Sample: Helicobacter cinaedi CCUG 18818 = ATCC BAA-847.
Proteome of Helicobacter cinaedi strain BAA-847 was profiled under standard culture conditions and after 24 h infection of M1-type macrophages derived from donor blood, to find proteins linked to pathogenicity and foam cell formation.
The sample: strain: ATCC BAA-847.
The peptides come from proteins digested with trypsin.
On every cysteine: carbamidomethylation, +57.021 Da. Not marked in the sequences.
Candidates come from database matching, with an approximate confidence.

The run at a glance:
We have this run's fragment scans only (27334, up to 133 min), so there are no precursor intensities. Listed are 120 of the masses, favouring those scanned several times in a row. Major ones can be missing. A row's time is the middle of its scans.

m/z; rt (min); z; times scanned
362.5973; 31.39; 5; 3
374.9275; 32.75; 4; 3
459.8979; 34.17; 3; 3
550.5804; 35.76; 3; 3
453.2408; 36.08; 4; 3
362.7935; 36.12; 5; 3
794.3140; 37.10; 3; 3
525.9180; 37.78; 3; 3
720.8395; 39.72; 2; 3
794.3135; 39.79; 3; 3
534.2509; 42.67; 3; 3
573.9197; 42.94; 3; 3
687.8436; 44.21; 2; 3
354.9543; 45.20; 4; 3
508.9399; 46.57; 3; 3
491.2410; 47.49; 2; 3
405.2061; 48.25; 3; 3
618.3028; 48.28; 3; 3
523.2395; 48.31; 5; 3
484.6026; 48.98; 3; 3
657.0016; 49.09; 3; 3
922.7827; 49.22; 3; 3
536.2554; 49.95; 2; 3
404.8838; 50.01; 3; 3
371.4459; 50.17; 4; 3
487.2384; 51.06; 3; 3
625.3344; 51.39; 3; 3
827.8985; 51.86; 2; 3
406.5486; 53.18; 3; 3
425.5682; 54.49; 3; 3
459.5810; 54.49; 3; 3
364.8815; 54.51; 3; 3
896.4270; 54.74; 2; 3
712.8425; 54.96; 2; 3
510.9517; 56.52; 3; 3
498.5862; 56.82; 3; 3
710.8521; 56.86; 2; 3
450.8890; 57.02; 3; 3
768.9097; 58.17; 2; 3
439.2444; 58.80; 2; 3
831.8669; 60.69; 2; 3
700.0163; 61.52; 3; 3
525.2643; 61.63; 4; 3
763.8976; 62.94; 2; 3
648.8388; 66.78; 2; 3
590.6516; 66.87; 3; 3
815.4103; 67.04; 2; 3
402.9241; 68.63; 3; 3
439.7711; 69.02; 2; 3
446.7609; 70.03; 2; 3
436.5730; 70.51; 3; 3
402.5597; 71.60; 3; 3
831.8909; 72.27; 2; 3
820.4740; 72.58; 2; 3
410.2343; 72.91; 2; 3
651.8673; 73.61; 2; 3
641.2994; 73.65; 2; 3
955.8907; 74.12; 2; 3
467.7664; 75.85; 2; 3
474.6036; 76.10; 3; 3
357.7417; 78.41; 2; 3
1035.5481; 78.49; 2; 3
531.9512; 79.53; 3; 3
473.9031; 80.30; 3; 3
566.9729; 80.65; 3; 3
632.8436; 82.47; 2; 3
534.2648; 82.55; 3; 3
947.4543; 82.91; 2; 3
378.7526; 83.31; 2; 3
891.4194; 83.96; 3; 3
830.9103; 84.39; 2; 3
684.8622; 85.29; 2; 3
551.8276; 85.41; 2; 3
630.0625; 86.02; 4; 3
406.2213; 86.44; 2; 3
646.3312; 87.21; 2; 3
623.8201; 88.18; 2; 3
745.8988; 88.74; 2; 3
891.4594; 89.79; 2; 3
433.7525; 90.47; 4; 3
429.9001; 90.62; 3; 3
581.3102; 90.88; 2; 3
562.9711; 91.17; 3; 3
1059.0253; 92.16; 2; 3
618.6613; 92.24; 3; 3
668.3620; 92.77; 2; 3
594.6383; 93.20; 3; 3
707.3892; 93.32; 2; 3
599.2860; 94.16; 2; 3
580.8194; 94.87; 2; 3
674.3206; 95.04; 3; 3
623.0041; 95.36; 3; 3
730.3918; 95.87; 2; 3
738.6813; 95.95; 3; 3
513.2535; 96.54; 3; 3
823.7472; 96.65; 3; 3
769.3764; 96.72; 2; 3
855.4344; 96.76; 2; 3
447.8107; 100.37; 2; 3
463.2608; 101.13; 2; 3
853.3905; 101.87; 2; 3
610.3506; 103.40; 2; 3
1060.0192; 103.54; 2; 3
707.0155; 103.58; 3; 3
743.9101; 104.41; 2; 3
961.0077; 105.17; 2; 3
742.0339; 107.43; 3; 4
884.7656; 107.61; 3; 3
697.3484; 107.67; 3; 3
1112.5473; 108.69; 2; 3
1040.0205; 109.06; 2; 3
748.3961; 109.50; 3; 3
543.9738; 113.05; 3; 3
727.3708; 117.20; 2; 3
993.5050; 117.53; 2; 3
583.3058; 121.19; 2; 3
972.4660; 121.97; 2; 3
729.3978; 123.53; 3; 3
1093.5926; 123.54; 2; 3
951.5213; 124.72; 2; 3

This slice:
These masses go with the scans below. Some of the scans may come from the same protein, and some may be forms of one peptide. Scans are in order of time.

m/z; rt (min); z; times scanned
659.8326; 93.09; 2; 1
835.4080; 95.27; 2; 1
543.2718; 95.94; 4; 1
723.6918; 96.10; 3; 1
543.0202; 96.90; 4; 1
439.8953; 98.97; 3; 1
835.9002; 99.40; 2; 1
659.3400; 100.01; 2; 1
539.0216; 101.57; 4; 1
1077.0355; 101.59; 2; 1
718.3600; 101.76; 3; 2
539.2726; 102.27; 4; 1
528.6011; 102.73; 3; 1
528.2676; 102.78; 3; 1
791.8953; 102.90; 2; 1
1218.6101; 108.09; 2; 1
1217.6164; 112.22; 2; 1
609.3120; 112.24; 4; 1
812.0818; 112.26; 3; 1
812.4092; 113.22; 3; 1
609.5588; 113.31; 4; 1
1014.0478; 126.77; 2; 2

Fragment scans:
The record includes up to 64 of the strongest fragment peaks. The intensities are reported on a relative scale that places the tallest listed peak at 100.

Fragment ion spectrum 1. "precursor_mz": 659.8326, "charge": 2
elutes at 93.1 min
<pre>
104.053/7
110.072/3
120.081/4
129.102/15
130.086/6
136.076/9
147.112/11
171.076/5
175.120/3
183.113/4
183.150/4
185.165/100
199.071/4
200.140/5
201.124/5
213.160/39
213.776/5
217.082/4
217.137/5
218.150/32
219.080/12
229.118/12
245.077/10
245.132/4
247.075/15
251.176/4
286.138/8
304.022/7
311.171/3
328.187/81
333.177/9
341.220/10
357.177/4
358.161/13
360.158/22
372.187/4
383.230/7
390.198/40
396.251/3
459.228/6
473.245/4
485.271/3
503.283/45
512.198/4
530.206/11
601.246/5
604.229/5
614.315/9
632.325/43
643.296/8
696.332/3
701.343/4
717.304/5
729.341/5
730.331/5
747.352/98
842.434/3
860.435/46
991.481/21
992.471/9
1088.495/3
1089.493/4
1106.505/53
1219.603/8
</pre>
Best hit: VLDMLN(+0.98)EIGDAK (confidence 0.99)
Fragment annotation:
m/z 147.112: y1 +K
m/z 218.150: y2 +A
m/z 333.177: y3 +D
m/z 390.198: y4 +G
m/z 503.283: y5 +I
m/z 632.325: y6 +E
m/z 747.352: y7 +N(+0.98)
m/z 860.435: y8 +L
m/z 991.481: y9 +M
m/z 1106.505: y10 +D
m/z 213.160: b2 +VL
m/z 328.187: b3 +D
m/z 459.228: b4 +M
m/z 129.102: y1-H2O
m/z 130.086: y1-NH3
m/z 200.140: y2-H2O
m/z 201.124: y2-NH3
m/z 372.187: y4-H2O
m/z 485.271: y5-H2O
m/z 614.315: y6-H2O
m/z 729.341: y7-H2O
m/z 730.331: y7-NH3
m/z 842.434: y8-H2O
m/z 1088.495: y10-H2O
m/z 185.165: a2
m/z 217.082: internal N(+0.98)E-CO
m/z 217.137: internal ML-CO
m/z 219.080: internal DM-CO
m/z 229.118: internal LD
m/z 245.077: internal N(+0.98)E
m/z 245.132: internal ML
m/z 247.075: internal DM
m/z 286.138: internal IGD
m/z 357.177: internal IGDA
m/z 358.161: internal LN(+0.98)E
m/z 360.158: internal LDM
m/z 473.245: internal LDML
m/z 104.053: imm M
m/z 1089.493: y10-H2O isotope

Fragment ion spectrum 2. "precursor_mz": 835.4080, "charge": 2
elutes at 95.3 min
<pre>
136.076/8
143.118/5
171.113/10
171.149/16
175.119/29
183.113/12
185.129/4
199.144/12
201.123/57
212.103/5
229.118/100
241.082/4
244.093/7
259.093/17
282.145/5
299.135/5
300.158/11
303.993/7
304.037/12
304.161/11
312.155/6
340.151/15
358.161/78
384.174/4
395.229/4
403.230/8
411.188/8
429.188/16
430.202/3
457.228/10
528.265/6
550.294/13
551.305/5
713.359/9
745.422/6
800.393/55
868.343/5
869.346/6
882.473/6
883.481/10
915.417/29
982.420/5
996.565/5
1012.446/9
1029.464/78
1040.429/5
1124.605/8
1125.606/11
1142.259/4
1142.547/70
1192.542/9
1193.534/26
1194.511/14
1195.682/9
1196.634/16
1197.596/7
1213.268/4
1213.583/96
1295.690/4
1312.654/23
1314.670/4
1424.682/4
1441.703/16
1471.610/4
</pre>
Best hit: VEEVALNDSYFVER (confidence 0.99)
Fragment annotation:
m/z 175.119: y1 +R
m/z 304.161: y2 +E
m/z 403.230: y3 +V
m/z 550.294: y4 +F
m/z 713.359: y5 +Y
m/z 800.393: y6 +S
m/z 915.417: y7 +D
m/z 1029.464: y8 +N
m/z 1142.547: y9 +L
m/z 1213.583: y10 +A
m/z 1312.654: y11 +V
m/z 1441.703: y12 +E
m/z 229.118: b2 +VE
m/z 358.161: b3 +E
m/z 457.228: b4 +V
m/z 528.265: b5 +A
m/z 340.151: b3-H2O
m/z 201.123: a2
m/z 143.118: internal VA-CO
m/z 171.113: internal VA
m/z 185.129: internal AL
m/z 241.082: internal EE-H2O
m/z 259.093: internal EE
m/z 282.145: internal EVA-H2O
m/z 300.158: internal EVA
m/z 136.076: imm Y

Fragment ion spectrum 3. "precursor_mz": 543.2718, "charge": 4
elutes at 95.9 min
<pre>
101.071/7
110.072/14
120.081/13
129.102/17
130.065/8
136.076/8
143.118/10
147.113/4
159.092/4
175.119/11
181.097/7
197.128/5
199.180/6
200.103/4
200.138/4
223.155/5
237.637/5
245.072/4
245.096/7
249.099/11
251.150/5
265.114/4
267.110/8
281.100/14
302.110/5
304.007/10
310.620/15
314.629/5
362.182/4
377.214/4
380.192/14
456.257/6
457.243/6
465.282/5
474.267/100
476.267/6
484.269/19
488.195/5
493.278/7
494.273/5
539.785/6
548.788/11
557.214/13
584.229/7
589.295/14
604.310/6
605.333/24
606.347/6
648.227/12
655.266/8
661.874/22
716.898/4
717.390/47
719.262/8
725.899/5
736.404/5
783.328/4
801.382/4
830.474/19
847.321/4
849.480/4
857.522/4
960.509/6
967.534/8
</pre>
Best hit: M(+15.99)PGWCAQLLEHIKDPTTR selected as M+1 (confidence 0.98)
Fragment annotation:
m/z 175.119: y1 +R
m/z 377.214: y3 +TT
m/z 474.267: y4 +P
m/z 237.637: y4²⁺
m/z 589.295: y5 +D
m/z 717.390: y6 +K
m/z 830.474: y7 +I
m/z 967.534: y8 +H
m/z 484.269: y8²⁺
m/z 548.788: y9²⁺ +E
m/z 605.333: y10²⁺ +L
m/z 661.874: y11²⁺ +L
m/z 725.899: y12²⁺ +Q
m/z 245.096: b2 +M(+15.99)P
m/z 488.195: b4 +GW
m/z 648.227: b5 +C
m/z 719.262: b6 +A
m/z 847.321: b7 +Q
m/z 456.257: y4-H2O
m/z 457.243: y4-NH3
m/z 539.785: y9-H2O²⁺
m/z 716.898: y12-H2O²⁺
m/z 181.097: b2-CH4SO
m/z 584.229: b5-CH4SO
m/z 655.266: b6-CH4SO
m/z 783.328: b7-CH4SO
m/z 200.103: internal AQ
m/z 223.155: internal HI-CO
m/z 249.099: internal EH-H2O
m/z 251.150: internal HI
m/z 267.110: internal EH
m/z 362.182: internal LEH-H2O
m/z 380.192: internal LEH
m/z 493.278: internal LLEH
m/z 494.273: internal HIKD
m/z 101.071: imm Q
m/z 110.072: imm H
m/z 159.092: imm W

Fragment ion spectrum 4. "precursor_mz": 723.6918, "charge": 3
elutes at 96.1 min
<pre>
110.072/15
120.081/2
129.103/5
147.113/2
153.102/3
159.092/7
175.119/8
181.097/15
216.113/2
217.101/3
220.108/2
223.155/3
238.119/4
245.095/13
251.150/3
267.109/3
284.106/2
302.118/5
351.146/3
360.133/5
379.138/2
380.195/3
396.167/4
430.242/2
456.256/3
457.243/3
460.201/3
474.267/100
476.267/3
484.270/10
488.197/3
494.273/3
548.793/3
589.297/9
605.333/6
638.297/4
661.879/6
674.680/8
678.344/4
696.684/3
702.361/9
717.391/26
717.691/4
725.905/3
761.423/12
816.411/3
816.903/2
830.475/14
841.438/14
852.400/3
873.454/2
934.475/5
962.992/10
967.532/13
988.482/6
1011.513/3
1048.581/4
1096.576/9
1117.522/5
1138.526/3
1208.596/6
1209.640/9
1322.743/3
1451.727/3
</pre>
Best hit: M(+15.99)PGWCAQLLEHIKDPTTR (confidence 0.99)
Fragment annotation:
m/z 175.119: y1 +R
m/z 474.267: y4 +PTT
m/z 589.297: y5 +D
m/z 717.391: y6 +K
m/z 830.475: y7 +I
m/z 967.532: y8 +H
m/z 484.270: y8²⁺
m/z 1096.576: y9 +E
m/z 548.793: y9²⁺
m/z 605.333: y10²⁺ +L
m/z 1322.743: y11 +L
m/z 661.879: y11²⁺
m/z 725.905: y12²⁺ +Q
m/z 761.423: y13²⁺ +A
m/z 841.438: y14²⁺ +C
m/z 934.475: y15²⁺ +W
m/z 962.992: y16²⁺ +G
m/z 1011.513: y17²⁺ +P
m/z 674.680: y17³⁺
m/z 245.095: b2 +M(+15.99)P
m/z 302.118: b3 +G
m/z 488.197: b4 +W
m/z 456.256: y4-H2O
m/z 457.243: y4-NH3
m/z 181.097: b2-CH4SO
m/z 238.119: b3-CH4SO
m/z 284.106: b3-H2O
m/z 217.101: a2
m/z 460.201: a4
m/z 702.361: parent-CH4SO³⁺
m/z 717.691: parent-H2O³⁺
m/z 223.155: internal HI-CO
m/z 251.150: internal HI
m/z 267.109: internal EH
m/z 360.133: internal CAQ
m/z 380.195: internal LEH
m/z 494.273: internal HIKD
m/z 110.072: imm H
m/z 159.092: imm W

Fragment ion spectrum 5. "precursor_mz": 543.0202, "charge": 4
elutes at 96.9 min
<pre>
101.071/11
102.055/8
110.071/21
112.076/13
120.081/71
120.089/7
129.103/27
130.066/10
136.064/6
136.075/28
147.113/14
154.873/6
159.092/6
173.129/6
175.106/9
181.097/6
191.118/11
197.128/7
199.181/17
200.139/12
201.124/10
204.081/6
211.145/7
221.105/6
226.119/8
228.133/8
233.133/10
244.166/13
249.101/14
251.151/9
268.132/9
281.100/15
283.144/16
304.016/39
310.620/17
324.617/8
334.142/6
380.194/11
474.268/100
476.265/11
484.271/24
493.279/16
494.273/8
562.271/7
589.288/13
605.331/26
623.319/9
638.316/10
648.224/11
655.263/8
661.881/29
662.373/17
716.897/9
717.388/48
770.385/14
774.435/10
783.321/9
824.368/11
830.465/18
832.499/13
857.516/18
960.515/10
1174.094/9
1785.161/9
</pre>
Same neutral mass as scan 4, at another charge. The peaks in common include that scan's y4, y5, y6, y7, y8²⁺, y10²⁺ and y11²⁺.
Best hit: M(+15.99)PGWCAQLLEHIKDPTTR (confidence 0.98)
Fragment annotation:
m/z 474.268: y4
m/z 589.288: y5 +D
m/z 717.388: y6 +K
m/z 830.465: y7 +I
m/z 484.271: y8²⁺ +H
m/z 605.331: y10²⁺ +LE
m/z 661.881: y11²⁺ +L
m/z 623.319: y15³⁺
m/z 648.224: b5
m/z 716.897: y12-H2O²⁺
m/z 181.097: b2-CH4SO
m/z 655.263: b6-CH4SO
m/z 783.321: b7-CH4SO
m/z 380.194: internal LEH
m/z 493.279: internal LLEH
m/z 494.273: internal HIKD
m/z 101.071: imm Q
m/z 102.055: imm E
m/z 110.071: imm H
m/z 159.092: imm W

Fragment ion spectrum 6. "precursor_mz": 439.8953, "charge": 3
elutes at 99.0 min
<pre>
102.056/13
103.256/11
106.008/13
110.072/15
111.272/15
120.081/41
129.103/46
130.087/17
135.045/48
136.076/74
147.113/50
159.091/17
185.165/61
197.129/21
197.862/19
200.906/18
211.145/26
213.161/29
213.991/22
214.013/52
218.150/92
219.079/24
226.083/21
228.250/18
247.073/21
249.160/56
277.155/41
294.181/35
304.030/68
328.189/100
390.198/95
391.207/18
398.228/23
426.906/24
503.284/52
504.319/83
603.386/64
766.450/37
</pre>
Relative to scan 1, the neutral mass is about 0.99 Da lighter. Shared peaks include scan 1's b2, b3, y1, y2, y4 and y5.
Best hit: VLDMLNEIGDAK (confidence 0.99)
Fragment annotation:
m/z 147.113: y1 +K
m/z 218.150: y2 +A
m/z 390.198: y4 +GD
m/z 503.284: y5 +I
m/z 213.161: b2 +VL
m/z 328.189: b3 +D
m/z 129.103: y1-H2O
m/z 130.087: y1-NH3
m/z 185.165: a2
m/z 102.056: imm E

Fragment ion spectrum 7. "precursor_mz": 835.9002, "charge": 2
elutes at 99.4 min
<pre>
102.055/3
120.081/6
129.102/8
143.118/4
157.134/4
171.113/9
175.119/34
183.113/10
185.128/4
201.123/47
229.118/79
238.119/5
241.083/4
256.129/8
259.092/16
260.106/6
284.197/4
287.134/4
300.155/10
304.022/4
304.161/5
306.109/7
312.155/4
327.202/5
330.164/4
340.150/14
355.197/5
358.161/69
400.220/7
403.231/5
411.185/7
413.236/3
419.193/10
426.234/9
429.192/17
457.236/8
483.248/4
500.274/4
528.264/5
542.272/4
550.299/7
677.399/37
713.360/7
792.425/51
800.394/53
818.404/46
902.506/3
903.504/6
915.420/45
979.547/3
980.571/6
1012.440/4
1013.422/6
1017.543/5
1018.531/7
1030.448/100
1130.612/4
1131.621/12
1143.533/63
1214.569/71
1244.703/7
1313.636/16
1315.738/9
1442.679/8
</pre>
Relative to scan 2, the neutral mass is about 0.98 Da heavier. Shared peaks include scan 2's b5, y1, y2, y3, y4, y5, y6 and y7. Moved by the same mass: scan 2's y8 to 1030.448, y9 to 1143.533, y10 to 1214.569, y11 to 1313.636, y12 to 1442.679.
Best hit: VEEVALN(+0.98)DSYFVER (confidence 0.99)
Fragment annotation:
m/z 175.119: y1 +R
m/z 304.161: y2 +E
m/z 403.231: y3 +V
m/z 550.299: y4 +F
m/z 713.360: y5 +Y
m/z 800.394: y6 +S
m/z 915.420: y7 +D
m/z 1030.448: y8 +N(+0.98)
m/z 1143.533: y9 +L
m/z 1214.569: y10 +A
m/z 1313.636: y11 +V
m/z 1442.679: y12 +E
m/z 229.118: b2 +VE
m/z 358.161: b3 +E
m/z 528.264: b5 +VA
m/z 287.134: y2-NH3
m/z 1012.440: y8-H2O
m/z 1013.422: y8-NH3
m/z 340.150: b3-H2O
m/z 201.123: a2
m/z 330.164: a3
m/z 500.274: a5
m/z 143.118: internal VA-CO
m/z 157.134: internal AL-CO
m/z 171.113: internal VA
m/z 185.128: internal AL
m/z 241.083: internal EE-H2O
m/z 259.092: internal EE
m/z 284.197: internal VAL
m/z 300.155: internal EVA
m/z 413.236: internal EVAL
m/z 102.055: imm E
m/z 120.081: imm F

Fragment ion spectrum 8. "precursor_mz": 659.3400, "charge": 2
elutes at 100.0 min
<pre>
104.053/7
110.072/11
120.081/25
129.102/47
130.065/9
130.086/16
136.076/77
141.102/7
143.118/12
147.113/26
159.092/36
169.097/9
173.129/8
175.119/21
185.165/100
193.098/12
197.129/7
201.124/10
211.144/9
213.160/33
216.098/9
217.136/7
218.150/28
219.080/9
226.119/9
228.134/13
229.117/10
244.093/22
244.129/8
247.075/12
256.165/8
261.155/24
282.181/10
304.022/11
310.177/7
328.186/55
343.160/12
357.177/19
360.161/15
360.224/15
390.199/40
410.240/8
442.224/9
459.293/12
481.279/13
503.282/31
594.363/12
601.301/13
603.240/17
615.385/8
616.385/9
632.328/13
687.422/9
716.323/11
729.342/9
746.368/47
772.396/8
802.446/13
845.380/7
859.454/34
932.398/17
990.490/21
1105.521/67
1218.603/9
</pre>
Same neutral mass as scan 6, at another charge. Recurring here: scan 6's b2, b3, y1, y2, y4 and y5.
Best hit: VLDMLNEIGDAK (confidence 0.99)
Fragment annotation:
m/z 147.113: y1 +K
m/z 218.150: y2 +A
m/z 390.199: y4 +GD
m/z 503.282: y5 +I
m/z 632.328: y6 +E
m/z 746.368: y7 +N
m/z 859.454: y8 +L
m/z 990.490: y9 +M
m/z 1105.521: y10 +D
m/z 1218.603: y11 +L
m/z 213.160: b2 +VL
m/z 328.186: b3 +D
m/z 129.102: y1-H2O
m/z 130.086: y1-NH3
m/z 201.124: y2-NH3
m/z 729.342: y7-NH3
m/z 310.177: b3-H2O
m/z 185.165: a2
m/z 216.098: internal NE-CO
m/z 219.080: internal DM-CO
m/z 228.134: internal LN
m/z 229.117: internal LD
m/z 244.093: internal NE
m/z 247.075: internal DM
m/z 357.177: internal LNE
m/z 360.161: internal LDM
m/z 104.053: imm M
Probably co-isolated: APLAQIATNAGYDAGVVVNK (3+), giving b2 169.097, y2 261.155, b3 282.181, y3 360.224, y4 459.293, b5 481.279, b6 594.363, y6 615.385

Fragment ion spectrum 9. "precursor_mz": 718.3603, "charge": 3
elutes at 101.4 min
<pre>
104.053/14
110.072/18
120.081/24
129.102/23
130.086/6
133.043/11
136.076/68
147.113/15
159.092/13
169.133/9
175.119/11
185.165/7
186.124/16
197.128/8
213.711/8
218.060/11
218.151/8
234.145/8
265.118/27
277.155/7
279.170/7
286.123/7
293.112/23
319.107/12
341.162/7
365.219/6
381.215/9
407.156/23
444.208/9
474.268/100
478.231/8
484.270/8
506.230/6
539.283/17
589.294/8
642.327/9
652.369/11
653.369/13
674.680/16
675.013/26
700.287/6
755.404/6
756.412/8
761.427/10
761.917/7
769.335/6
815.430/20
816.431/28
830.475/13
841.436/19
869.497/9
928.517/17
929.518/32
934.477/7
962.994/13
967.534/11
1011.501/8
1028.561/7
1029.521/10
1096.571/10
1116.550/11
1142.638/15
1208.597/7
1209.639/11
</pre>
Against scan 5, this peptide measures about 15.99 Da lighter. Shared peaks include scan 5's y4, y5, y7 and y8²⁺.
Best hit: MPGWCAQLLEHIKDPTTR (confidence 0.99)
Fragment annotation:
m/z 175.119: y1 +R
m/z 474.268: y4 +PTT
m/z 589.294: y5 +D
m/z 830.475: y7 +IK
m/z 967.534: y8 +H
m/z 484.270: y8²⁺
m/z 1096.571: y9 +E
m/z 761.427: y13²⁺
m/z 841.436: y14²⁺ +C
m/z 934.477: y15²⁺ +W
m/z 962.994: y16²⁺ +G
m/z 642.327: y16³⁺
m/z 674.680: y17³⁺ +P
m/z 286.123: b3 +MPG
m/z 653.369: y11-NH3²⁺
m/z 341.162: internal PGW
m/z 700.287: internal PGWCAQ
m/z 104.053: imm M
m/z 110.072: imm H
m/z 133.043: imm C(cam)
m/z 159.092: imm W
m/z 675.013: y17³⁺ isotope
Probably co-isolated: YENVIYLGTFSK (2+), giving y1 147.113, y2 234.145, b2 293.112, y3 381.215, b3 407.156, y5 539.283, y6 652.369, y7 815.430, y8 928.517

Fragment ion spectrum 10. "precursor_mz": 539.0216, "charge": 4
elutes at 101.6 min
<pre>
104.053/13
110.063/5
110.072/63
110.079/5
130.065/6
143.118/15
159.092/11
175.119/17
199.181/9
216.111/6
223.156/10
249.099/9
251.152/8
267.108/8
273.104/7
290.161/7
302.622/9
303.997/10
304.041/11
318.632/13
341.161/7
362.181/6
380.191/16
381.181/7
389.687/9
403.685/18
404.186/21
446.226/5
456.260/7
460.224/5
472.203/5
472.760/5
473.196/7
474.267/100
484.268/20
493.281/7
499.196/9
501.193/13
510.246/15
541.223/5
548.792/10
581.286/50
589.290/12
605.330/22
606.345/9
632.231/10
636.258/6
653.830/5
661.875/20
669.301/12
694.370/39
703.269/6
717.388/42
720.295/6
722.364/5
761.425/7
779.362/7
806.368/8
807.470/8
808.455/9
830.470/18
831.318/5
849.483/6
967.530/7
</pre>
Same neutral mass as scan 9, at another charge and at about the same time. Recurring here: that scan's y1, y4, y5, y7, y8, y8²⁺ and y13²⁺.
Best hit: MPGWCAQLLEHIKDPTTR (confidence 0.99)
Fragment annotation:
m/z 175.119: y1 +R
m/z 474.267: y4 +PTT
m/z 589.290: y5 +D
m/z 717.388: y6 +K
m/z 830.470: y7 +I
m/z 967.530: y8 +H
m/z 484.268: y8²⁺
m/z 548.792: y9²⁺ +E
m/z 605.330: y10²⁺ +L
m/z 661.875: y11²⁺ +L
m/z 761.425: y13²⁺ +AQ
m/z 472.203: b4
m/z 632.231: b5 +C
m/z 703.269: b6 +A
m/z 831.318: b7 +Q
m/z 456.260: y4-H2O
m/z 223.156: internal HI-CO
m/z 249.099: internal EH-H2O
m/z 251.152: internal HI
m/z 267.108: internal EH
m/z 341.161: internal PGW
m/z 362.181: internal LEH-H2O
m/z 380.191: internal LEH
m/z 501.193: internal PGWC
m/z 104.053: imm M
m/z 110.072: imm H
m/z 159.092: imm W
Probably co-isolated: GIHTMEHLIAGFMR (3+), giving y4 510.246, y5 581.286, b6 669.301, y6 694.370

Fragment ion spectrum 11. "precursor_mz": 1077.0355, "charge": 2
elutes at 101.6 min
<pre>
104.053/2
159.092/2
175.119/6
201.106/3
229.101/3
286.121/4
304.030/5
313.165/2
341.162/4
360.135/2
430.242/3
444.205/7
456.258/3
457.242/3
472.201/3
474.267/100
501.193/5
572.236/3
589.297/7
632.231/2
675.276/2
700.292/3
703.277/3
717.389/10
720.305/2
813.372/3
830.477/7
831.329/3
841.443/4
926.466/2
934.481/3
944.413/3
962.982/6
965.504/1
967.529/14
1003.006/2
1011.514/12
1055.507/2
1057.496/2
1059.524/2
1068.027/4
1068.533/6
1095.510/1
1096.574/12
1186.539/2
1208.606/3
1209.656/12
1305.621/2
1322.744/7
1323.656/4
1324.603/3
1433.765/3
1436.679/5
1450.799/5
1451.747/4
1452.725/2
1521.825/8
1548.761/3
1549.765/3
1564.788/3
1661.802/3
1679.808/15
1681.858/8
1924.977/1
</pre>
The same neutral mass as scan 10, in a different charge state and at about the same time. Shared peaks include that scan's b6, b7, y1, y4, y5, y6, y7 and y8.
Best hit: MPGWCAQLLEHIKDPTTR (confidence 0.99)
Fragment annotation:
m/z 175.119: y1 +R
m/z 474.267: y4 +PTT
m/z 589.297: y5 +D
m/z 717.389: y6 +K
m/z 830.477: y7 +I
m/z 967.529: y8 +H
m/z 1096.574: y9 +E
m/z 1209.656: y10 +L
m/z 1322.744: y11 +L
m/z 1450.799: y12 +Q
m/z 1521.825: y13 +A
m/z 1681.858: y14 +C
m/z 841.443: y14²⁺
m/z 934.481: y15²⁺ +W
m/z 1924.977: y16 +G
m/z 962.982: y16²⁺
m/z 1011.514: y17²⁺ +P
m/z 229.101: b2 +MP
m/z 286.121: b3 +G
m/z 472.201: b4 +W
m/z 632.231: b5 +C
m/z 703.277: b6 +A
m/z 831.329: b7 +Q
m/z 944.413: b8 +L
m/z 1057.496: b9 +L
m/z 1186.539: b10 +E
m/z 1436.679: b12 +HI
m/z 1564.788: b13 +K
m/z 1679.808: b14 +D
m/z 456.258: y4-H2O
m/z 457.242: y4-NH3
m/z 1433.765: y12-NH3
m/z 1003.006: y17-NH3²⁺
m/z 1661.802: b14-H2O
m/z 201.106: a2
m/z 444.205: a4
m/z 675.276: a6
m/z 1068.027: parent-H2O²⁺
m/z 1068.533: parent-NH3²⁺
m/z 341.162: internal PGW
m/z 360.135: internal CAQ
m/z 501.193: internal PGWC
m/z 700.292: internal PGWCAQ
m/z 104.053: imm M
m/z 159.092: imm W

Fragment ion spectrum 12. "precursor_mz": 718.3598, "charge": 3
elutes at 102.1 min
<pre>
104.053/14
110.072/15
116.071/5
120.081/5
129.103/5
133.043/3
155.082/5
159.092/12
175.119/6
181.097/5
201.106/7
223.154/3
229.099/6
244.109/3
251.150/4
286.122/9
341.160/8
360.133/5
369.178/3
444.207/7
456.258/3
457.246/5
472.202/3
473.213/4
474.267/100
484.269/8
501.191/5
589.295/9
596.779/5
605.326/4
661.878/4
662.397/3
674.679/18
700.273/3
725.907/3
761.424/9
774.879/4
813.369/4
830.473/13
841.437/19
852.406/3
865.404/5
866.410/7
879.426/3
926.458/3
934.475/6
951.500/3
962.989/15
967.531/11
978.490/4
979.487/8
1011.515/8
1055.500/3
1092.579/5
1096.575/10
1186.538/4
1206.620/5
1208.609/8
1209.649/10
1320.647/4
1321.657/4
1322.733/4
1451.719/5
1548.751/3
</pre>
The same neutral mass as scan 10, at another charge. Recurring here: scan 10's y1, y4, y5, y7, y8, y8²⁺, y11²⁺ and y13²⁺.
Best hit: MPGWCAQLLEHIKDPTTR (confidence 0.99)
Fragment annotation:
m/z 175.119: y1 +R
m/z 474.267: y4 +PTT
m/z 589.295: y5 +D
m/z 830.473: y7 +IK
m/z 967.531: y8 +H
m/z 484.269: y8²⁺
m/z 1096.575: y9 +E
m/z 1209.649: y10 +L
m/z 1322.733: y11 +L
m/z 661.878: y11²⁺
m/z 725.907: y12²⁺ +Q
m/z 761.424: y13²⁺ +A
m/z 841.437: y14²⁺ +C
m/z 934.475: y15²⁺ +W
m/z 962.989: y16²⁺ +G
m/z 1011.515: y17²⁺ +P
m/z 674.679: y17³⁺
m/z 229.099: b2 +MP
m/z 286.122: b3 +G
m/z 472.202: b4 +W
m/z 1186.538: b10
m/z 456.258: y4-H2O
m/z 201.106: a2
m/z 444.207: a4
m/z 155.082: internal PG
m/z 223.154: internal HI-CO
m/z 244.109: internal GW
m/z 251.150: internal HI
m/z 341.160: internal PGW
m/z 360.133: internal CAQ
m/z 501.191: internal PGWC
m/z 104.053: imm M
m/z 110.072: imm H
m/z 133.043: imm C(cam)
m/z 159.092: imm W

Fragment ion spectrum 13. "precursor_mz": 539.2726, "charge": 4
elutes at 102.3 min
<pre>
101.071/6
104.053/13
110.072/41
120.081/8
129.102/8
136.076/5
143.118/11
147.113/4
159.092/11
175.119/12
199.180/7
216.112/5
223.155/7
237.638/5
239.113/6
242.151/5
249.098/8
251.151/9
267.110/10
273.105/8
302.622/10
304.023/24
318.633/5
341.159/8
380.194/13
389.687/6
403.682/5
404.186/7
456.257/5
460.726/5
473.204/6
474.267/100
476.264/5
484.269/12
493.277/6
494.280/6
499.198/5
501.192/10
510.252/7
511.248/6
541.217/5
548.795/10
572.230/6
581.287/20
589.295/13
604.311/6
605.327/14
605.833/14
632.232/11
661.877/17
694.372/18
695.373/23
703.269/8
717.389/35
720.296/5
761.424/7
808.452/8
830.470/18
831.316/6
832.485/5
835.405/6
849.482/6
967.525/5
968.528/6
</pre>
Best hit: MPGWCAQLLEHIKDPTTR selected as M+1 (confidence 0.99)
Fragment annotation:
m/z 175.119: y1 +R
m/z 474.267: y4 +PTT
m/z 237.638: y4²⁺
m/z 589.295: y5 +D
m/z 717.389: y6 +K
m/z 830.470: y7 +I
m/z 967.525: y8 +H
m/z 484.269: y8²⁺
m/z 548.795: y9²⁺ +E
m/z 605.327: y10²⁺ +L
m/z 661.877: y11²⁺ +L
m/z 761.424: y13²⁺ +AQ
m/z 632.232: b5
m/z 703.269: b6 +A
m/z 456.257: y4-H2O
m/z 223.155: internal HI-CO
m/z 239.113: internal EH-CO
m/z 242.151: internal QL
m/z 249.098: internal EH-H2O
m/z 251.151: internal HI
m/z 267.110: internal EH
m/z 341.159: internal PGW
m/z 380.194: internal LEH
m/z 493.277: internal LLEH
m/z 501.192: internal PGWC
m/z 572.230: internal PGWCA
m/z 101.071: imm Q
m/z 104.053: imm M
m/z 110.072: imm H
m/z 159.092: imm W
m/z 605.833: y10²⁺ isotope
m/z 968.528: y8 isotope

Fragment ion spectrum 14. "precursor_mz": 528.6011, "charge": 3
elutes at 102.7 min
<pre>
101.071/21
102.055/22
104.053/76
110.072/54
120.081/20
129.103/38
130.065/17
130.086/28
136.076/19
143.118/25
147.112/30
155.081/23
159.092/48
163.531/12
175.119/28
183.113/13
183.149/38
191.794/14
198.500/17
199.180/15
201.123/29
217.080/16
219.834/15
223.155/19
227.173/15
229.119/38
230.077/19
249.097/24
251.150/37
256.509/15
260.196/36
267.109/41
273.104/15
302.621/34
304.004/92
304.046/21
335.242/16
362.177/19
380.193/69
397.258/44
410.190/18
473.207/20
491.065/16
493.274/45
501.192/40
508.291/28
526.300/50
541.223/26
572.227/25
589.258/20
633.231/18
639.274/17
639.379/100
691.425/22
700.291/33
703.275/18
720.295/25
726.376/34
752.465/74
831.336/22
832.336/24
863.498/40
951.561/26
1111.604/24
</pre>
Best hit: MPGWCAQLLEHIK selected as M+1 (confidence 0.99)
Fragment annotation:
m/z 147.112: y1 +K
m/z 260.196: y2 +I
m/z 397.258: y3 +H
m/z 526.300: y4 +E
m/z 639.379: y5 +L
m/z 752.465: y6 +L
m/z 951.561: y8 +AQ
m/z 1111.604: y9 +C
m/z 726.376: y12²⁺ +PGW
m/z 703.275: b6
m/z 831.336: b7 +Q
m/z 129.103: y1-H2O
m/z 130.086: y1-NH3
m/z 508.291: y4-H2O
m/z 863.498: y7-NH3
m/z 380.193: internal LEH
m/z 493.274: internal LLEH
m/z 501.192: internal PGWC
m/z 572.227: internal PGWCA
m/z 700.291: internal PGWCAQ
m/z 101.071: imm Q
m/z 102.055: imm E
m/z 104.053: imm M
m/z 110.072: imm H
m/z 159.092: imm W
m/z 832.336: b7 isotope

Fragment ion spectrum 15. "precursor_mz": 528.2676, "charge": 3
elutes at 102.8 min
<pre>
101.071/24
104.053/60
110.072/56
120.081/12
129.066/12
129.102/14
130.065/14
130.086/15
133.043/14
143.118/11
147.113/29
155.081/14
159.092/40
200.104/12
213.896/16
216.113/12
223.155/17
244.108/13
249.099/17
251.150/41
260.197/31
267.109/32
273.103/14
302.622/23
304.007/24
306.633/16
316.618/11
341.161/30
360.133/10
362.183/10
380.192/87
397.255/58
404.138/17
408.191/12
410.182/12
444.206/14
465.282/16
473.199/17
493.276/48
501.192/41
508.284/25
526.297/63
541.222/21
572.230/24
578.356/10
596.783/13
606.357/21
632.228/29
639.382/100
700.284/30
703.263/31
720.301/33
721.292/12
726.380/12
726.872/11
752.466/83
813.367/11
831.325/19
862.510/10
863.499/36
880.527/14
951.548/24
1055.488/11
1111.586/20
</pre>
Compared with scan 11, this peptide measures about 570.28 Da lighter. Shared peaks include that scan's b5, b6 and b7. Shifted by that mass: scan 11's y6 to 147.113 (y1 here), y7 to 260.197 (y2 here), y8 to 397.255 (y3 here), y9 to 526.297 (y4 here), y10 to 639.382 (y5 here).
Best hit: MPGWCAQLLEHIK (confidence 0.99)
Fragment annotation:
m/z 147.113: y1 +K
m/z 260.197: y2 +I
m/z 397.255: y3 +H
m/z 526.297: y4 +E
m/z 639.382: y5 +L
m/z 752.466: y6 +L
m/z 880.527: y7 +Q
m/z 951.548: y8 +A
m/z 1111.586: y9 +C
m/z 726.380: y12²⁺ +PGW
m/z 632.228: b5
m/z 703.263: b6 +A
m/z 831.325: b7 +Q
m/z 129.102: y1-H2O
m/z 130.086: y1-NH3
m/z 508.284: y4-H2O
m/z 862.510: y7-H2O
m/z 863.499: y7-NH3
m/z 155.081: internal PG
m/z 200.104: internal AQ
m/z 216.113: internal GW-CO
m/z 223.155: internal HI-CO
m/z 244.108: internal GW
m/z 249.099: internal EH-H2O
m/z 251.150: internal HI
m/z 267.109: internal EH
m/z 341.161: internal PGW
m/z 360.133: internal CAQ
m/z 362.183: internal LEH-H2O
m/z 380.192: internal LEH
m/z 404.138: internal GWC
m/z 493.276: internal LLEH
m/z 501.192: internal PGWC
m/z 572.230: internal PGWCA
m/z 700.284: internal PGWCAQ
m/z 101.071: imm Q
m/z 104.053: imm M
m/z 110.072: imm H
m/z 133.043: imm C(cam)
m/z 159.092: imm W

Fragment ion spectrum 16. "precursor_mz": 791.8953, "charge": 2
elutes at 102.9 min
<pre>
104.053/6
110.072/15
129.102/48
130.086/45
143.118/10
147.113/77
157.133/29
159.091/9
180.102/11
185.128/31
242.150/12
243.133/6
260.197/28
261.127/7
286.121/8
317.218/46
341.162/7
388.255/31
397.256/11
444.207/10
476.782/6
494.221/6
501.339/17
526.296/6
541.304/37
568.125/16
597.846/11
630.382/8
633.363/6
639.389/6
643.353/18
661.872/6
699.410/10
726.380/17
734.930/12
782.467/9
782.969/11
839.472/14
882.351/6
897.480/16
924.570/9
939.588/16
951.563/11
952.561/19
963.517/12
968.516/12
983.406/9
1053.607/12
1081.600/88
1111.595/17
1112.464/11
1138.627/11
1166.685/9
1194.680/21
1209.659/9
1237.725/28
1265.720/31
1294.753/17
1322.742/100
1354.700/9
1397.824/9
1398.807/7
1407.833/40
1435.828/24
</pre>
The same neutral mass as scan 15, in a different charge state and at about the same time. The peaks in common include that scan's y1, y2, y3, y4, y5, y8, y9 and y12²⁺.
Best hit: MPGWCAQLLEHIK (confidence 0.99)
Fragment annotation:
m/z 147.113: y1 +K
m/z 260.197: y2 +I
m/z 397.256: y3 +H
m/z 526.296: y4 +E
m/z 639.389: y5 +L
m/z 951.563: y8 +AQL
m/z 1111.595: y9 +C
m/z 1354.700: y11 +GW
m/z 726.380: y12²⁺ +P
m/z 286.121: b3 +MPG
m/z 129.102: y1-H2O
m/z 130.086: y1-NH3
m/z 341.162: internal PGW
m/z 104.053: imm M
m/z 110.072: imm H
m/z 159.091: imm W

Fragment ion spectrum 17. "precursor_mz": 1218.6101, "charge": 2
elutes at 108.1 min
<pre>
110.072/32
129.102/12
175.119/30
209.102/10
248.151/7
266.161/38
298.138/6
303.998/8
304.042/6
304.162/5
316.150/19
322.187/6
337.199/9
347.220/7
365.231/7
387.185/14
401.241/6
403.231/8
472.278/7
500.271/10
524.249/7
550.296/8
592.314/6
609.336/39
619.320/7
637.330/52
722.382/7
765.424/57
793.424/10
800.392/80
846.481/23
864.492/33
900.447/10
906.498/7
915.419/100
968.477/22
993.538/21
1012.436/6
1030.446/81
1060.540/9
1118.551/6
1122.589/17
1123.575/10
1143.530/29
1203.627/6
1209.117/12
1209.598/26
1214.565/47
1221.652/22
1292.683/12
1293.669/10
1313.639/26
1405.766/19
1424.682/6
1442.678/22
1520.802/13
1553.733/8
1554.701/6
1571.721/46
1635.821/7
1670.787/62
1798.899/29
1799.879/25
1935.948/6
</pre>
Best hit: LSDLAHKVEEVALN(+0.98)DSYFVER selected as M+1 (confidence 0.90)
Fragment annotation:
m/z 175.119: y1 +R
m/z 304.162: y2 +E
m/z 403.231: y3 +V
m/z 550.296: y4 +F
m/z 800.392: y6 +SY
m/z 915.419: y7 +D
m/z 1030.446: y8 +N(+0.98)
m/z 1143.530: y9 +L
m/z 1214.565: y10 +A
m/z 1313.639: y11 +V
m/z 1442.678: y12 +E
m/z 1571.721: y13 +E
m/z 1670.787: y14 +V
m/z 1798.899: y15 +K
m/z 1935.948: y16 +H
m/z 968.477: y16²⁺
m/z 1060.540: y18²⁺ +LA
m/z 316.150: b3 +LSD
m/z 500.271: b5 +LA
m/z 637.330: b6 +H
m/z 765.424: b7 +K
m/z 864.492: b8 +V
m/z 993.538: b9 +E
m/z 1221.652: b11 +EV
m/z 1292.683: b12 +A
m/z 1405.766: b13 +L
m/z 1520.802: b14 +N(+0.98)
m/z 1635.821: b15 +D
m/z 1012.436: y8-H2O
m/z 1554.701: y13-NH3
m/z 298.138: b3-H2O
m/z 619.320: b6-H2O
m/z 846.481: b8-H2O
m/z 1203.627: b11-H2O
m/z 472.278: a5
m/z 609.336: a6
m/z 1209.598: parent-NH3²⁺
m/z 209.102: internal AH
m/z 266.161: internal HK
m/z 322.187: internal LAH
m/z 337.199: internal AHK
m/z 365.231: internal HKV
m/z 387.185: internal SDLA
m/z 110.072: imm H

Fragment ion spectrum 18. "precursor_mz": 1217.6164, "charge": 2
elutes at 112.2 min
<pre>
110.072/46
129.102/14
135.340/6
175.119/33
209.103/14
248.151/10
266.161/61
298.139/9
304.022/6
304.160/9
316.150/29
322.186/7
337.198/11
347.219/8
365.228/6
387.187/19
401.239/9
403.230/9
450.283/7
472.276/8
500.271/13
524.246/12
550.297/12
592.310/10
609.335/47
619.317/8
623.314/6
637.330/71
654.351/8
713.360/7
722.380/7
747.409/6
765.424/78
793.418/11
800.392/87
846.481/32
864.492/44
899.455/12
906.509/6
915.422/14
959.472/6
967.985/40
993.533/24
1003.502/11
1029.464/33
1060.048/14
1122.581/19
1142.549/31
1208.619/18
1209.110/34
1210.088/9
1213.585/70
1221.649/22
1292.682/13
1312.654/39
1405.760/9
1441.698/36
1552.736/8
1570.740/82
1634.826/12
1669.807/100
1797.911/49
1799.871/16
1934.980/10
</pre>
Compared with scan 2, this peptide measures about 764.42 Da heavier. Shared peaks include that scan's y5, y6, y7, y8, y9, y10, y11 and y12. Shifted by that mass: scan 2's b2 to 993.533 (b9 here), b3 to 1122.581 (b10 here), b4 to 1221.649 (b11 here), b5 to 1292.682 (b12 here).
Best hit: LSDLAHKVEEVALNDSYFVER (confidence 0.99)
Fragment annotation:
m/z 175.119: y1 +R
m/z 304.160: y2 +E
m/z 403.230: y3 +V
m/z 550.297: y4 +F
m/z 713.360: y5 +Y
m/z 800.392: y6 +S
m/z 915.422: y7 +D
m/z 1029.464: y8 +N
m/z 1142.549: y9 +L
m/z 1213.585: y10 +A
m/z 1312.654: y11 +V
m/z 1441.698: y12 +E
m/z 1570.740: y13 +E
m/z 1669.807: y14 +V
m/z 1797.911: y15 +K
m/z 899.455: y15²⁺
m/z 967.985: y16²⁺ +H
m/z 1003.502: y17²⁺ +A
m/z 1060.048: y18²⁺ +L
m/z 316.150: b3 +LSD
m/z 500.271: b5 +LA
m/z 637.330: b6 +H
m/z 765.424: b7 +K
m/z 864.492: b8 +V
m/z 993.533: b9 +E
m/z 1122.581: b10 +E
m/z 1221.649: b11 +V
m/z 1292.682: b12 +A
m/z 1405.760: b13 +L
m/z 1634.826: b15 +ND
m/z 1552.736: y13-H2O
m/z 959.472: y16-NH3²⁺
m/z 298.139: b3-H2O
m/z 619.317: b6-H2O
m/z 747.409: b7-H2O
m/z 846.481: b8-H2O
m/z 472.276: a5
m/z 609.335: a6
m/z 1208.619: parent-H2O²⁺
m/z 1209.110: parent-NH3²⁺
m/z 209.103: internal AH
m/z 266.161: internal HK
m/z 322.186: internal LAH
m/z 337.198: internal AHK
m/z 365.228: internal HKV
m/z 387.187: internal SDLA
m/z 450.283: internal LAHK
m/z 110.072: imm H

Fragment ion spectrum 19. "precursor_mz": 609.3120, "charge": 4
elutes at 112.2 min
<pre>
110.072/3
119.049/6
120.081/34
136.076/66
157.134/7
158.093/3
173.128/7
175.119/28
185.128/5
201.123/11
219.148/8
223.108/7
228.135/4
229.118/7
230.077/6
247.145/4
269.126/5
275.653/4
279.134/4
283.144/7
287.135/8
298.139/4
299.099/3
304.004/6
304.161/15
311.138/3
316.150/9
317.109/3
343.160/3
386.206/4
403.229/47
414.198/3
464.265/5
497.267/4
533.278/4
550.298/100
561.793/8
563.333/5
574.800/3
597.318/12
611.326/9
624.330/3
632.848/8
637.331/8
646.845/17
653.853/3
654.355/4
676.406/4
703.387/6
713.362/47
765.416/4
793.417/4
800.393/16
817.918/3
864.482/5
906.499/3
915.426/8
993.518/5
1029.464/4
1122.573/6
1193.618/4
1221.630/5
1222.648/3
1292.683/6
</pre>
Same neutral mass as scan 18, in a different charge state and at about the same time. The peaks in common include that scan's y1, y2, y3, y4, y5, y6, y7 and y8.
Best hit: LSDLAHKVEEVALNDSYFVER (confidence 0.99)
Fragment annotation:
m/z 175.119: y1 +R
m/z 304.161: y2 +E
m/z 403.229: y3 +V
m/z 550.298: y4 +F
m/z 275.653: y4²⁺
m/z 713.362: y5 +Y
m/z 800.393: y6 +S
m/z 915.426: y7 +D
m/z 1029.464: y8 +N
m/z 201.123: b2 +LS
m/z 316.150: b3 +D
m/z 637.331: b6 +LAH
m/z 497.267: b9²⁺ +KVE
m/z 1122.573: b10 +E
m/z 561.793: b10²⁺
m/z 611.326: b11²⁺ +V
m/z 1292.683: b12 +A
m/z 646.845: b12²⁺
m/z 703.387: b13²⁺ +L
m/z 817.918: b15²⁺ +ND
m/z 158.093: y1-NH3
m/z 287.135: y2-NH3
m/z 386.206: y3-NH3
m/z 298.139: b3-H2O
m/z 173.128: a2
m/z 157.134: internal LA-CO
m/z 185.128: internal LA
m/z 219.148: internal FV-CO
m/z 228.135: internal LN
m/z 229.118: internal DL
m/z 230.077: internal ND
m/z 247.145: internal FV
m/z 283.144: internal YF-CO
m/z 299.099: internal NDS-H2O
m/z 311.138: internal YF
m/z 317.109: internal NDS
m/z 343.160: internal LND
m/z 414.198: internal ALND
m/z 110.072: imm H
m/z 120.081: imm F
m/z 136.076: imm Y

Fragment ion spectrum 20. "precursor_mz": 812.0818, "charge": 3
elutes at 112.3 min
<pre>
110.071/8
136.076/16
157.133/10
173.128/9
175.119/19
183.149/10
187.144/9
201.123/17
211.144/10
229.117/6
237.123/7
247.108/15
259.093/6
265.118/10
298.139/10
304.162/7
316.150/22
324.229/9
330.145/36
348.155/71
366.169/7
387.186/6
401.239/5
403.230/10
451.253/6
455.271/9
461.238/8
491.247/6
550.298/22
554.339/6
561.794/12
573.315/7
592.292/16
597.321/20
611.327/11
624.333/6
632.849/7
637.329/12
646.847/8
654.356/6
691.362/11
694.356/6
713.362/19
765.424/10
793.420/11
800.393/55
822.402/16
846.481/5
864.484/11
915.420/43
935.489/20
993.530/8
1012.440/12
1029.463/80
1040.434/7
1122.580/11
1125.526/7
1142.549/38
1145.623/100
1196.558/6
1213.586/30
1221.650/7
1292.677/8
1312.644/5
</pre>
The same neutral mass as scan 19, at another charge and at about the same time. Shared peaks include scan 19's y1, y2, y3, y4, y5, y6, y7 and y8.
Best hit: LSDLAHKVEEVALNDSYFVER (confidence 0.99)
Fragment annotation:
m/z 175.119: y1 +R
m/z 304.162: y2 +E
m/z 403.230: y3 +V
m/z 550.298: y4 +F
m/z 713.362: y5 +Y
m/z 800.393: y6 +S
m/z 915.420: y7 +D
m/z 1029.463: y8 +N
m/z 1142.549: y9 +L
m/z 1213.586: y10 +A
m/z 1312.644: y11 +V
m/z 201.123: b2 +LS
m/z 316.150: b3 +D
m/z 637.329: b6 +LAH
m/z 765.424: b7 +K
m/z 993.530: b9 +VE
m/z 1122.580: b10 +E
m/z 561.794: b10²⁺
m/z 1221.650: b11 +V
m/z 611.327: b11²⁺
m/z 1292.677: b12 +A
m/z 646.847: b12²⁺
m/z 1012.440: y8-NH3
m/z 1125.526: y9-NH3
m/z 1196.558: y10-NH3
m/z 298.139: b3-H2O
m/z 846.481: b8-H2O
m/z 173.128: a2
m/z 229.117: internal DL
m/z 259.093: internal EE
m/z 387.186: internal SDLA
m/z 110.071: imm H
m/z 136.076: imm Y
Probably co-isolated: YTTIPIIMVTTEGGK (2+), giving b2 265.118, y5 491.247, y6 592.292, y7 691.362, y8 822.402, y9 935.489, y11 1145.623

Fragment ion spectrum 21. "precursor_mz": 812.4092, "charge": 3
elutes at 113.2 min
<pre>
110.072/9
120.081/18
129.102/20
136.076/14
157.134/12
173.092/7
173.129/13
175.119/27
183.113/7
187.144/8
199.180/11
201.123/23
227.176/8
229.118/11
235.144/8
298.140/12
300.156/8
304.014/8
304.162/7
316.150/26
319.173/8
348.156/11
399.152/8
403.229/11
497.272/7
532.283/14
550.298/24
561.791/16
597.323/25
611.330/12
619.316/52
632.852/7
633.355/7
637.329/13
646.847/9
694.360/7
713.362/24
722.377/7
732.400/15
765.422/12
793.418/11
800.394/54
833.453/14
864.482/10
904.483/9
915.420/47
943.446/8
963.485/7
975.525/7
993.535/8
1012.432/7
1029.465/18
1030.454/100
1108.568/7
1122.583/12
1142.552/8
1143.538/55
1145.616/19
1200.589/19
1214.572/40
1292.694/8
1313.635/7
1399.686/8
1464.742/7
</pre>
Compared with scan 20, this peptide measures about 0.98 Da heavier. The peaks in common include scan 20's b12²⁺, y1, y2, y3, y4, y5, y6 and y7. Moved by the same mass: that scan's y8 to 1030.454, y9 to 1143.538, y10 to 1214.572, y11 to 1313.635.
Best hit: LSDLAHKVEEVALN(+0.98)DSYFVER (confidence 0.98)
Fragment annotation:
m/z 175.119: y1 +R
m/z 304.162: y2 +E
m/z 403.229: y3 +V
m/z 550.298: y4 +F
m/z 713.362: y5 +Y
m/z 800.394: y6 +S
m/z 915.420: y7 +D
m/z 1030.454: y8 +N(+0.98)
m/z 1143.538: y9 +L
m/z 1214.572: y10 +A
m/z 1313.635: y11 +V
m/z 201.123: b2 +LS
m/z 316.150: b3 +D
m/z 637.329: b6 +LAH
m/z 319.173: b6²⁺
m/z 765.422: b7 +K
m/z 993.535: b9 +VE
m/z 497.272: b9²⁺
m/z 1122.583: b10 +E
m/z 561.791: b10²⁺
m/z 611.330: b11²⁺ +V
m/z 1292.694: b12 +A
m/z 646.847: b12²⁺
m/z 532.283: y4-H2O
m/z 1012.432: y8-H2O
m/z 183.113: b2-H2O
m/z 298.140: b3-H2O
m/z 619.316: b6-H2O
m/z 975.525: b9-H2O
m/z 173.129: a2
m/z 229.118: internal DL
m/z 300.156: internal DLA
m/z 110.072: imm H
m/z 120.081: imm F
m/z 136.076: imm Y

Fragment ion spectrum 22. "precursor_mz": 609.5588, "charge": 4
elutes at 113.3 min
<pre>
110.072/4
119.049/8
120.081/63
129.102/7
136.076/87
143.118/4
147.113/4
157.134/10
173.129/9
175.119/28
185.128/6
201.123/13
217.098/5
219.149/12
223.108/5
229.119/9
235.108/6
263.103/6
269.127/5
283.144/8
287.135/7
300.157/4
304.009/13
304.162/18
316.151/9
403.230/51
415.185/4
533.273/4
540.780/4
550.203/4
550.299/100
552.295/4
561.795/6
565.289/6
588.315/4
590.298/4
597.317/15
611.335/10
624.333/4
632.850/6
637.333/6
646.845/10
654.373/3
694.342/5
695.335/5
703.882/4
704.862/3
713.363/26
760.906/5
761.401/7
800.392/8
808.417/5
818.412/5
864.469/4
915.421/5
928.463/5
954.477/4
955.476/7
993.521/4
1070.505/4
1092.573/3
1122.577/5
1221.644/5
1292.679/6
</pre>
Same neutral mass as scan 21, at another charge and at about the same time. Recurring here: that scan's b12²⁺, y1, y2, y3, y4, y5, y6 and y7.
Best hit: LSDLAHKVEEVALN(+0.98)DSYFVER (confidence 0.90)
Fragment annotation:
m/z 175.119: y1 +R
m/z 304.162: y2 +E
m/z 403.230: y3 +V
m/z 550.299: y4 +F
m/z 713.363: y5 +Y
m/z 800.392: y6 +S
m/z 915.421: y7 +D
m/z 201.123: b2 +LS
m/z 316.151: b3 +D
m/z 637.333: b6 +LAH
m/z 1122.577: b10
m/z 561.795: b10²⁺
m/z 1221.644: b11 +V
m/z 611.335: b11²⁺
m/z 1292.679: b12 +A
m/z 646.845: b12²⁺
m/z 760.906: b14²⁺ +LN(+0.98)
m/z 818.412: b15²⁺ +D
m/z 287.135: y2-NH3
m/z 533.273: y4-NH3
m/z 173.129: a2
m/z 157.134: internal LA-CO
m/z 185.128: internal LA
m/z 229.119: internal DL
m/z 300.157: internal DLA
m/z 415.185: internal ALN(+0.98)D
m/z 110.072: imm H
m/z 120.081: imm F
m/z 136.076: imm Y
m/z 761.401: b14²⁺ isotope

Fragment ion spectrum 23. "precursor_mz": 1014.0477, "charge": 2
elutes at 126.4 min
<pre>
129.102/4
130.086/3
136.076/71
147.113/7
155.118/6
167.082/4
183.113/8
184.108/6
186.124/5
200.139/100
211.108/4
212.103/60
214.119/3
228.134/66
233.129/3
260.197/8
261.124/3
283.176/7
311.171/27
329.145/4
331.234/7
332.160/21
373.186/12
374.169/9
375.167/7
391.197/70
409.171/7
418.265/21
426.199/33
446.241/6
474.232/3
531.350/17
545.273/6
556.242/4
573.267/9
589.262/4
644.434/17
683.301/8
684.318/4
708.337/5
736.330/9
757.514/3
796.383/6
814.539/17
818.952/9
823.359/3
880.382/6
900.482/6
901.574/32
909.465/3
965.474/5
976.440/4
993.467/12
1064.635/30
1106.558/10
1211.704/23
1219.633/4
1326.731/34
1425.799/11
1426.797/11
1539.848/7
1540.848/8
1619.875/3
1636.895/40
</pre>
Best hit: NLYPNVDFYSGIILSALK (confidence 0.99)
Fragment annotation:
m/z 147.113: y1 +K
m/z 260.197: y2 +L
m/z 331.234: y3 +A
m/z 418.265: y4 +S
m/z 531.350: y5 +L
m/z 644.434: y6 +I
m/z 757.514: y7 +I
m/z 814.539: y8 +G
m/z 901.574: y9 +S
m/z 1064.635: y10 +Y
m/z 1211.704: y11 +F
m/z 1326.731: y12 +D
m/z 1425.799: y13 +V
m/z 1539.848: y14 +N
m/z 1636.895: y15 +P
m/z 818.952: y15²⁺
m/z 900.482: y16²⁺ +Y
m/z 228.134: b2 +NL
m/z 391.197: b3 +Y
m/z 129.102: y1-H2O
m/z 130.086: y1-NH3
m/z 1619.875: y15-NH3
m/z 211.108: b2-NH3
m/z 373.186: b3-H2O
m/z 374.169: b3-NH3
m/z 200.139: a2
m/z 184.108: internal PN-CO
m/z 186.124: internal NV-CO
m/z 212.103: internal PN
m/z 214.119: internal NV
m/z 233.129: internal YP-CO
m/z 261.124: internal YP
m/z 311.171: internal PNV
m/z 329.145: internal NVD
m/z 375.167: internal YPN
m/z 426.199: internal PNVD
m/z 474.232: internal YPNV
m/z 573.267: internal PNVDF
m/z 736.330: internal PNVDFY
m/z 136.076: imm Y
m/z 1426.797: y13 isotope
m/z 1540.848: y14 isotope

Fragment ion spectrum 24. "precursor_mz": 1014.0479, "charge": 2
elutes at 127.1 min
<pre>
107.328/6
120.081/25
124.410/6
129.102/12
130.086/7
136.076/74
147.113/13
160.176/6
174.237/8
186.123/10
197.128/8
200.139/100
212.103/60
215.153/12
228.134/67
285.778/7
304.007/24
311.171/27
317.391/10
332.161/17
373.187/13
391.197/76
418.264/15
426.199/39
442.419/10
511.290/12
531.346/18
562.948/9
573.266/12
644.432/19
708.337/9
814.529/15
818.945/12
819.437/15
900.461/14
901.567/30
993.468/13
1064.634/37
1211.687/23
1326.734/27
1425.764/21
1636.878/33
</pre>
The same precursor as scan 23. Shared peaks include that scan's y8, y9, y10, y11, y12, y15, y15²⁺ and y16²⁺.
Best hit: NLYPNVDFYSGIILSALK (confidence 0.99)
Fragment annotation:
m/z 147.113: y1 +K
m/z 418.264: y4 +SAL
m/z 531.346: y5 +L
m/z 644.432: y6 +I
m/z 814.529: y8 +GI
m/z 901.567: y9 +S
m/z 1064.634: y10 +Y
m/z 1211.687: y11 +F
m/z 1326.734: y12 +D
m/z 1425.764: y13 +V
m/z 1636.878: y15 +PN
m/z 818.945: y15²⁺
m/z 900.461: y16²⁺ +Y
m/z 228.134: b2 +NL
m/z 391.197: b3 +Y
m/z 129.102: y1-H2O
m/z 130.086: y1-NH3
m/z 373.187: b3-H2O
m/z 200.139: a2
m/z 212.103: internal PN
m/z 311.171: internal PNV
m/z 426.199: internal PNVD
m/z 573.266: internal PNVDF
m/z 120.081: imm F
m/z 136.076: imm Y

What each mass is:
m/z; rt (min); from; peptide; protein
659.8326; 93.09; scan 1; VLDMLN(+0.98)EIGDAK; gltA
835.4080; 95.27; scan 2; VEEVALNDSYFVER; gltA
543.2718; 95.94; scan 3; M(+15.99)PGWCAQLLEHIKDPTTR selected as M+1; gltA
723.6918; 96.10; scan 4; M(+15.99)PGWCAQLLEHIKDPTTR; gltA
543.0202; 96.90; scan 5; M(+15.99)PGWCAQLLEHIKDPTTR; gltA
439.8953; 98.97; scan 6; VLDMLNEIGDAK; gltA
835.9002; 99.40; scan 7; VEEVALN(+0.98)DSYFVER; gltA
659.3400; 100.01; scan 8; VLDMLNEIGDAK; gltA
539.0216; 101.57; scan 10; MPGWCAQLLEHIKDPTTR; gltA
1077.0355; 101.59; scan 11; MPGWCAQLLEHIKDPTTR; gltA
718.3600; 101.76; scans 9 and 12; MPGWCAQLLEHIKDPTTR; gltA
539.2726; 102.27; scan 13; MPGWCAQLLEHIKDPTTR selected as M+1; gltA
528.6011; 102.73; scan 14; MPGWCAQLLEHIK selected as M+1; gltA
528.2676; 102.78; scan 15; MPGWCAQLLEHIK; gltA
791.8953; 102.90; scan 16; MPGWCAQLLEHIK; gltA
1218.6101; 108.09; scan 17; LSDLAHKVEEVALN(+0.98)DSYFVER selected as M+1; gltA
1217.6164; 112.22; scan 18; LSDLAHKVEEVALNDSYFVER; gltA
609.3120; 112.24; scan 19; LSDLAHKVEEVALNDSYFVER; gltA
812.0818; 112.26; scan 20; LSDLAHKVEEVALNDSYFVER; gltA
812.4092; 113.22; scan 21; LSDLAHKVEEVALN(+0.98)DSYFVER; gltA
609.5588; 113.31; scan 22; LSDLAHKVEEVALN(+0.98)DSYFVER; gltA
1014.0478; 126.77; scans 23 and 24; NLYPNVDFYSGIILSALK; gltA

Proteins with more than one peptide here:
- Scans 1, 2, 3, 4, 5, 6, 7, 8, 9, 10, 11, 12, 13, 14, 15, 16, 17, 18, 19, 20, 21, 22, 23 and 24: 6 peptides of Citrate synthase (gltA, A0AAI8ML63). These scans cover residues 281-292, 346-384 and 399-416 of its 427 residues.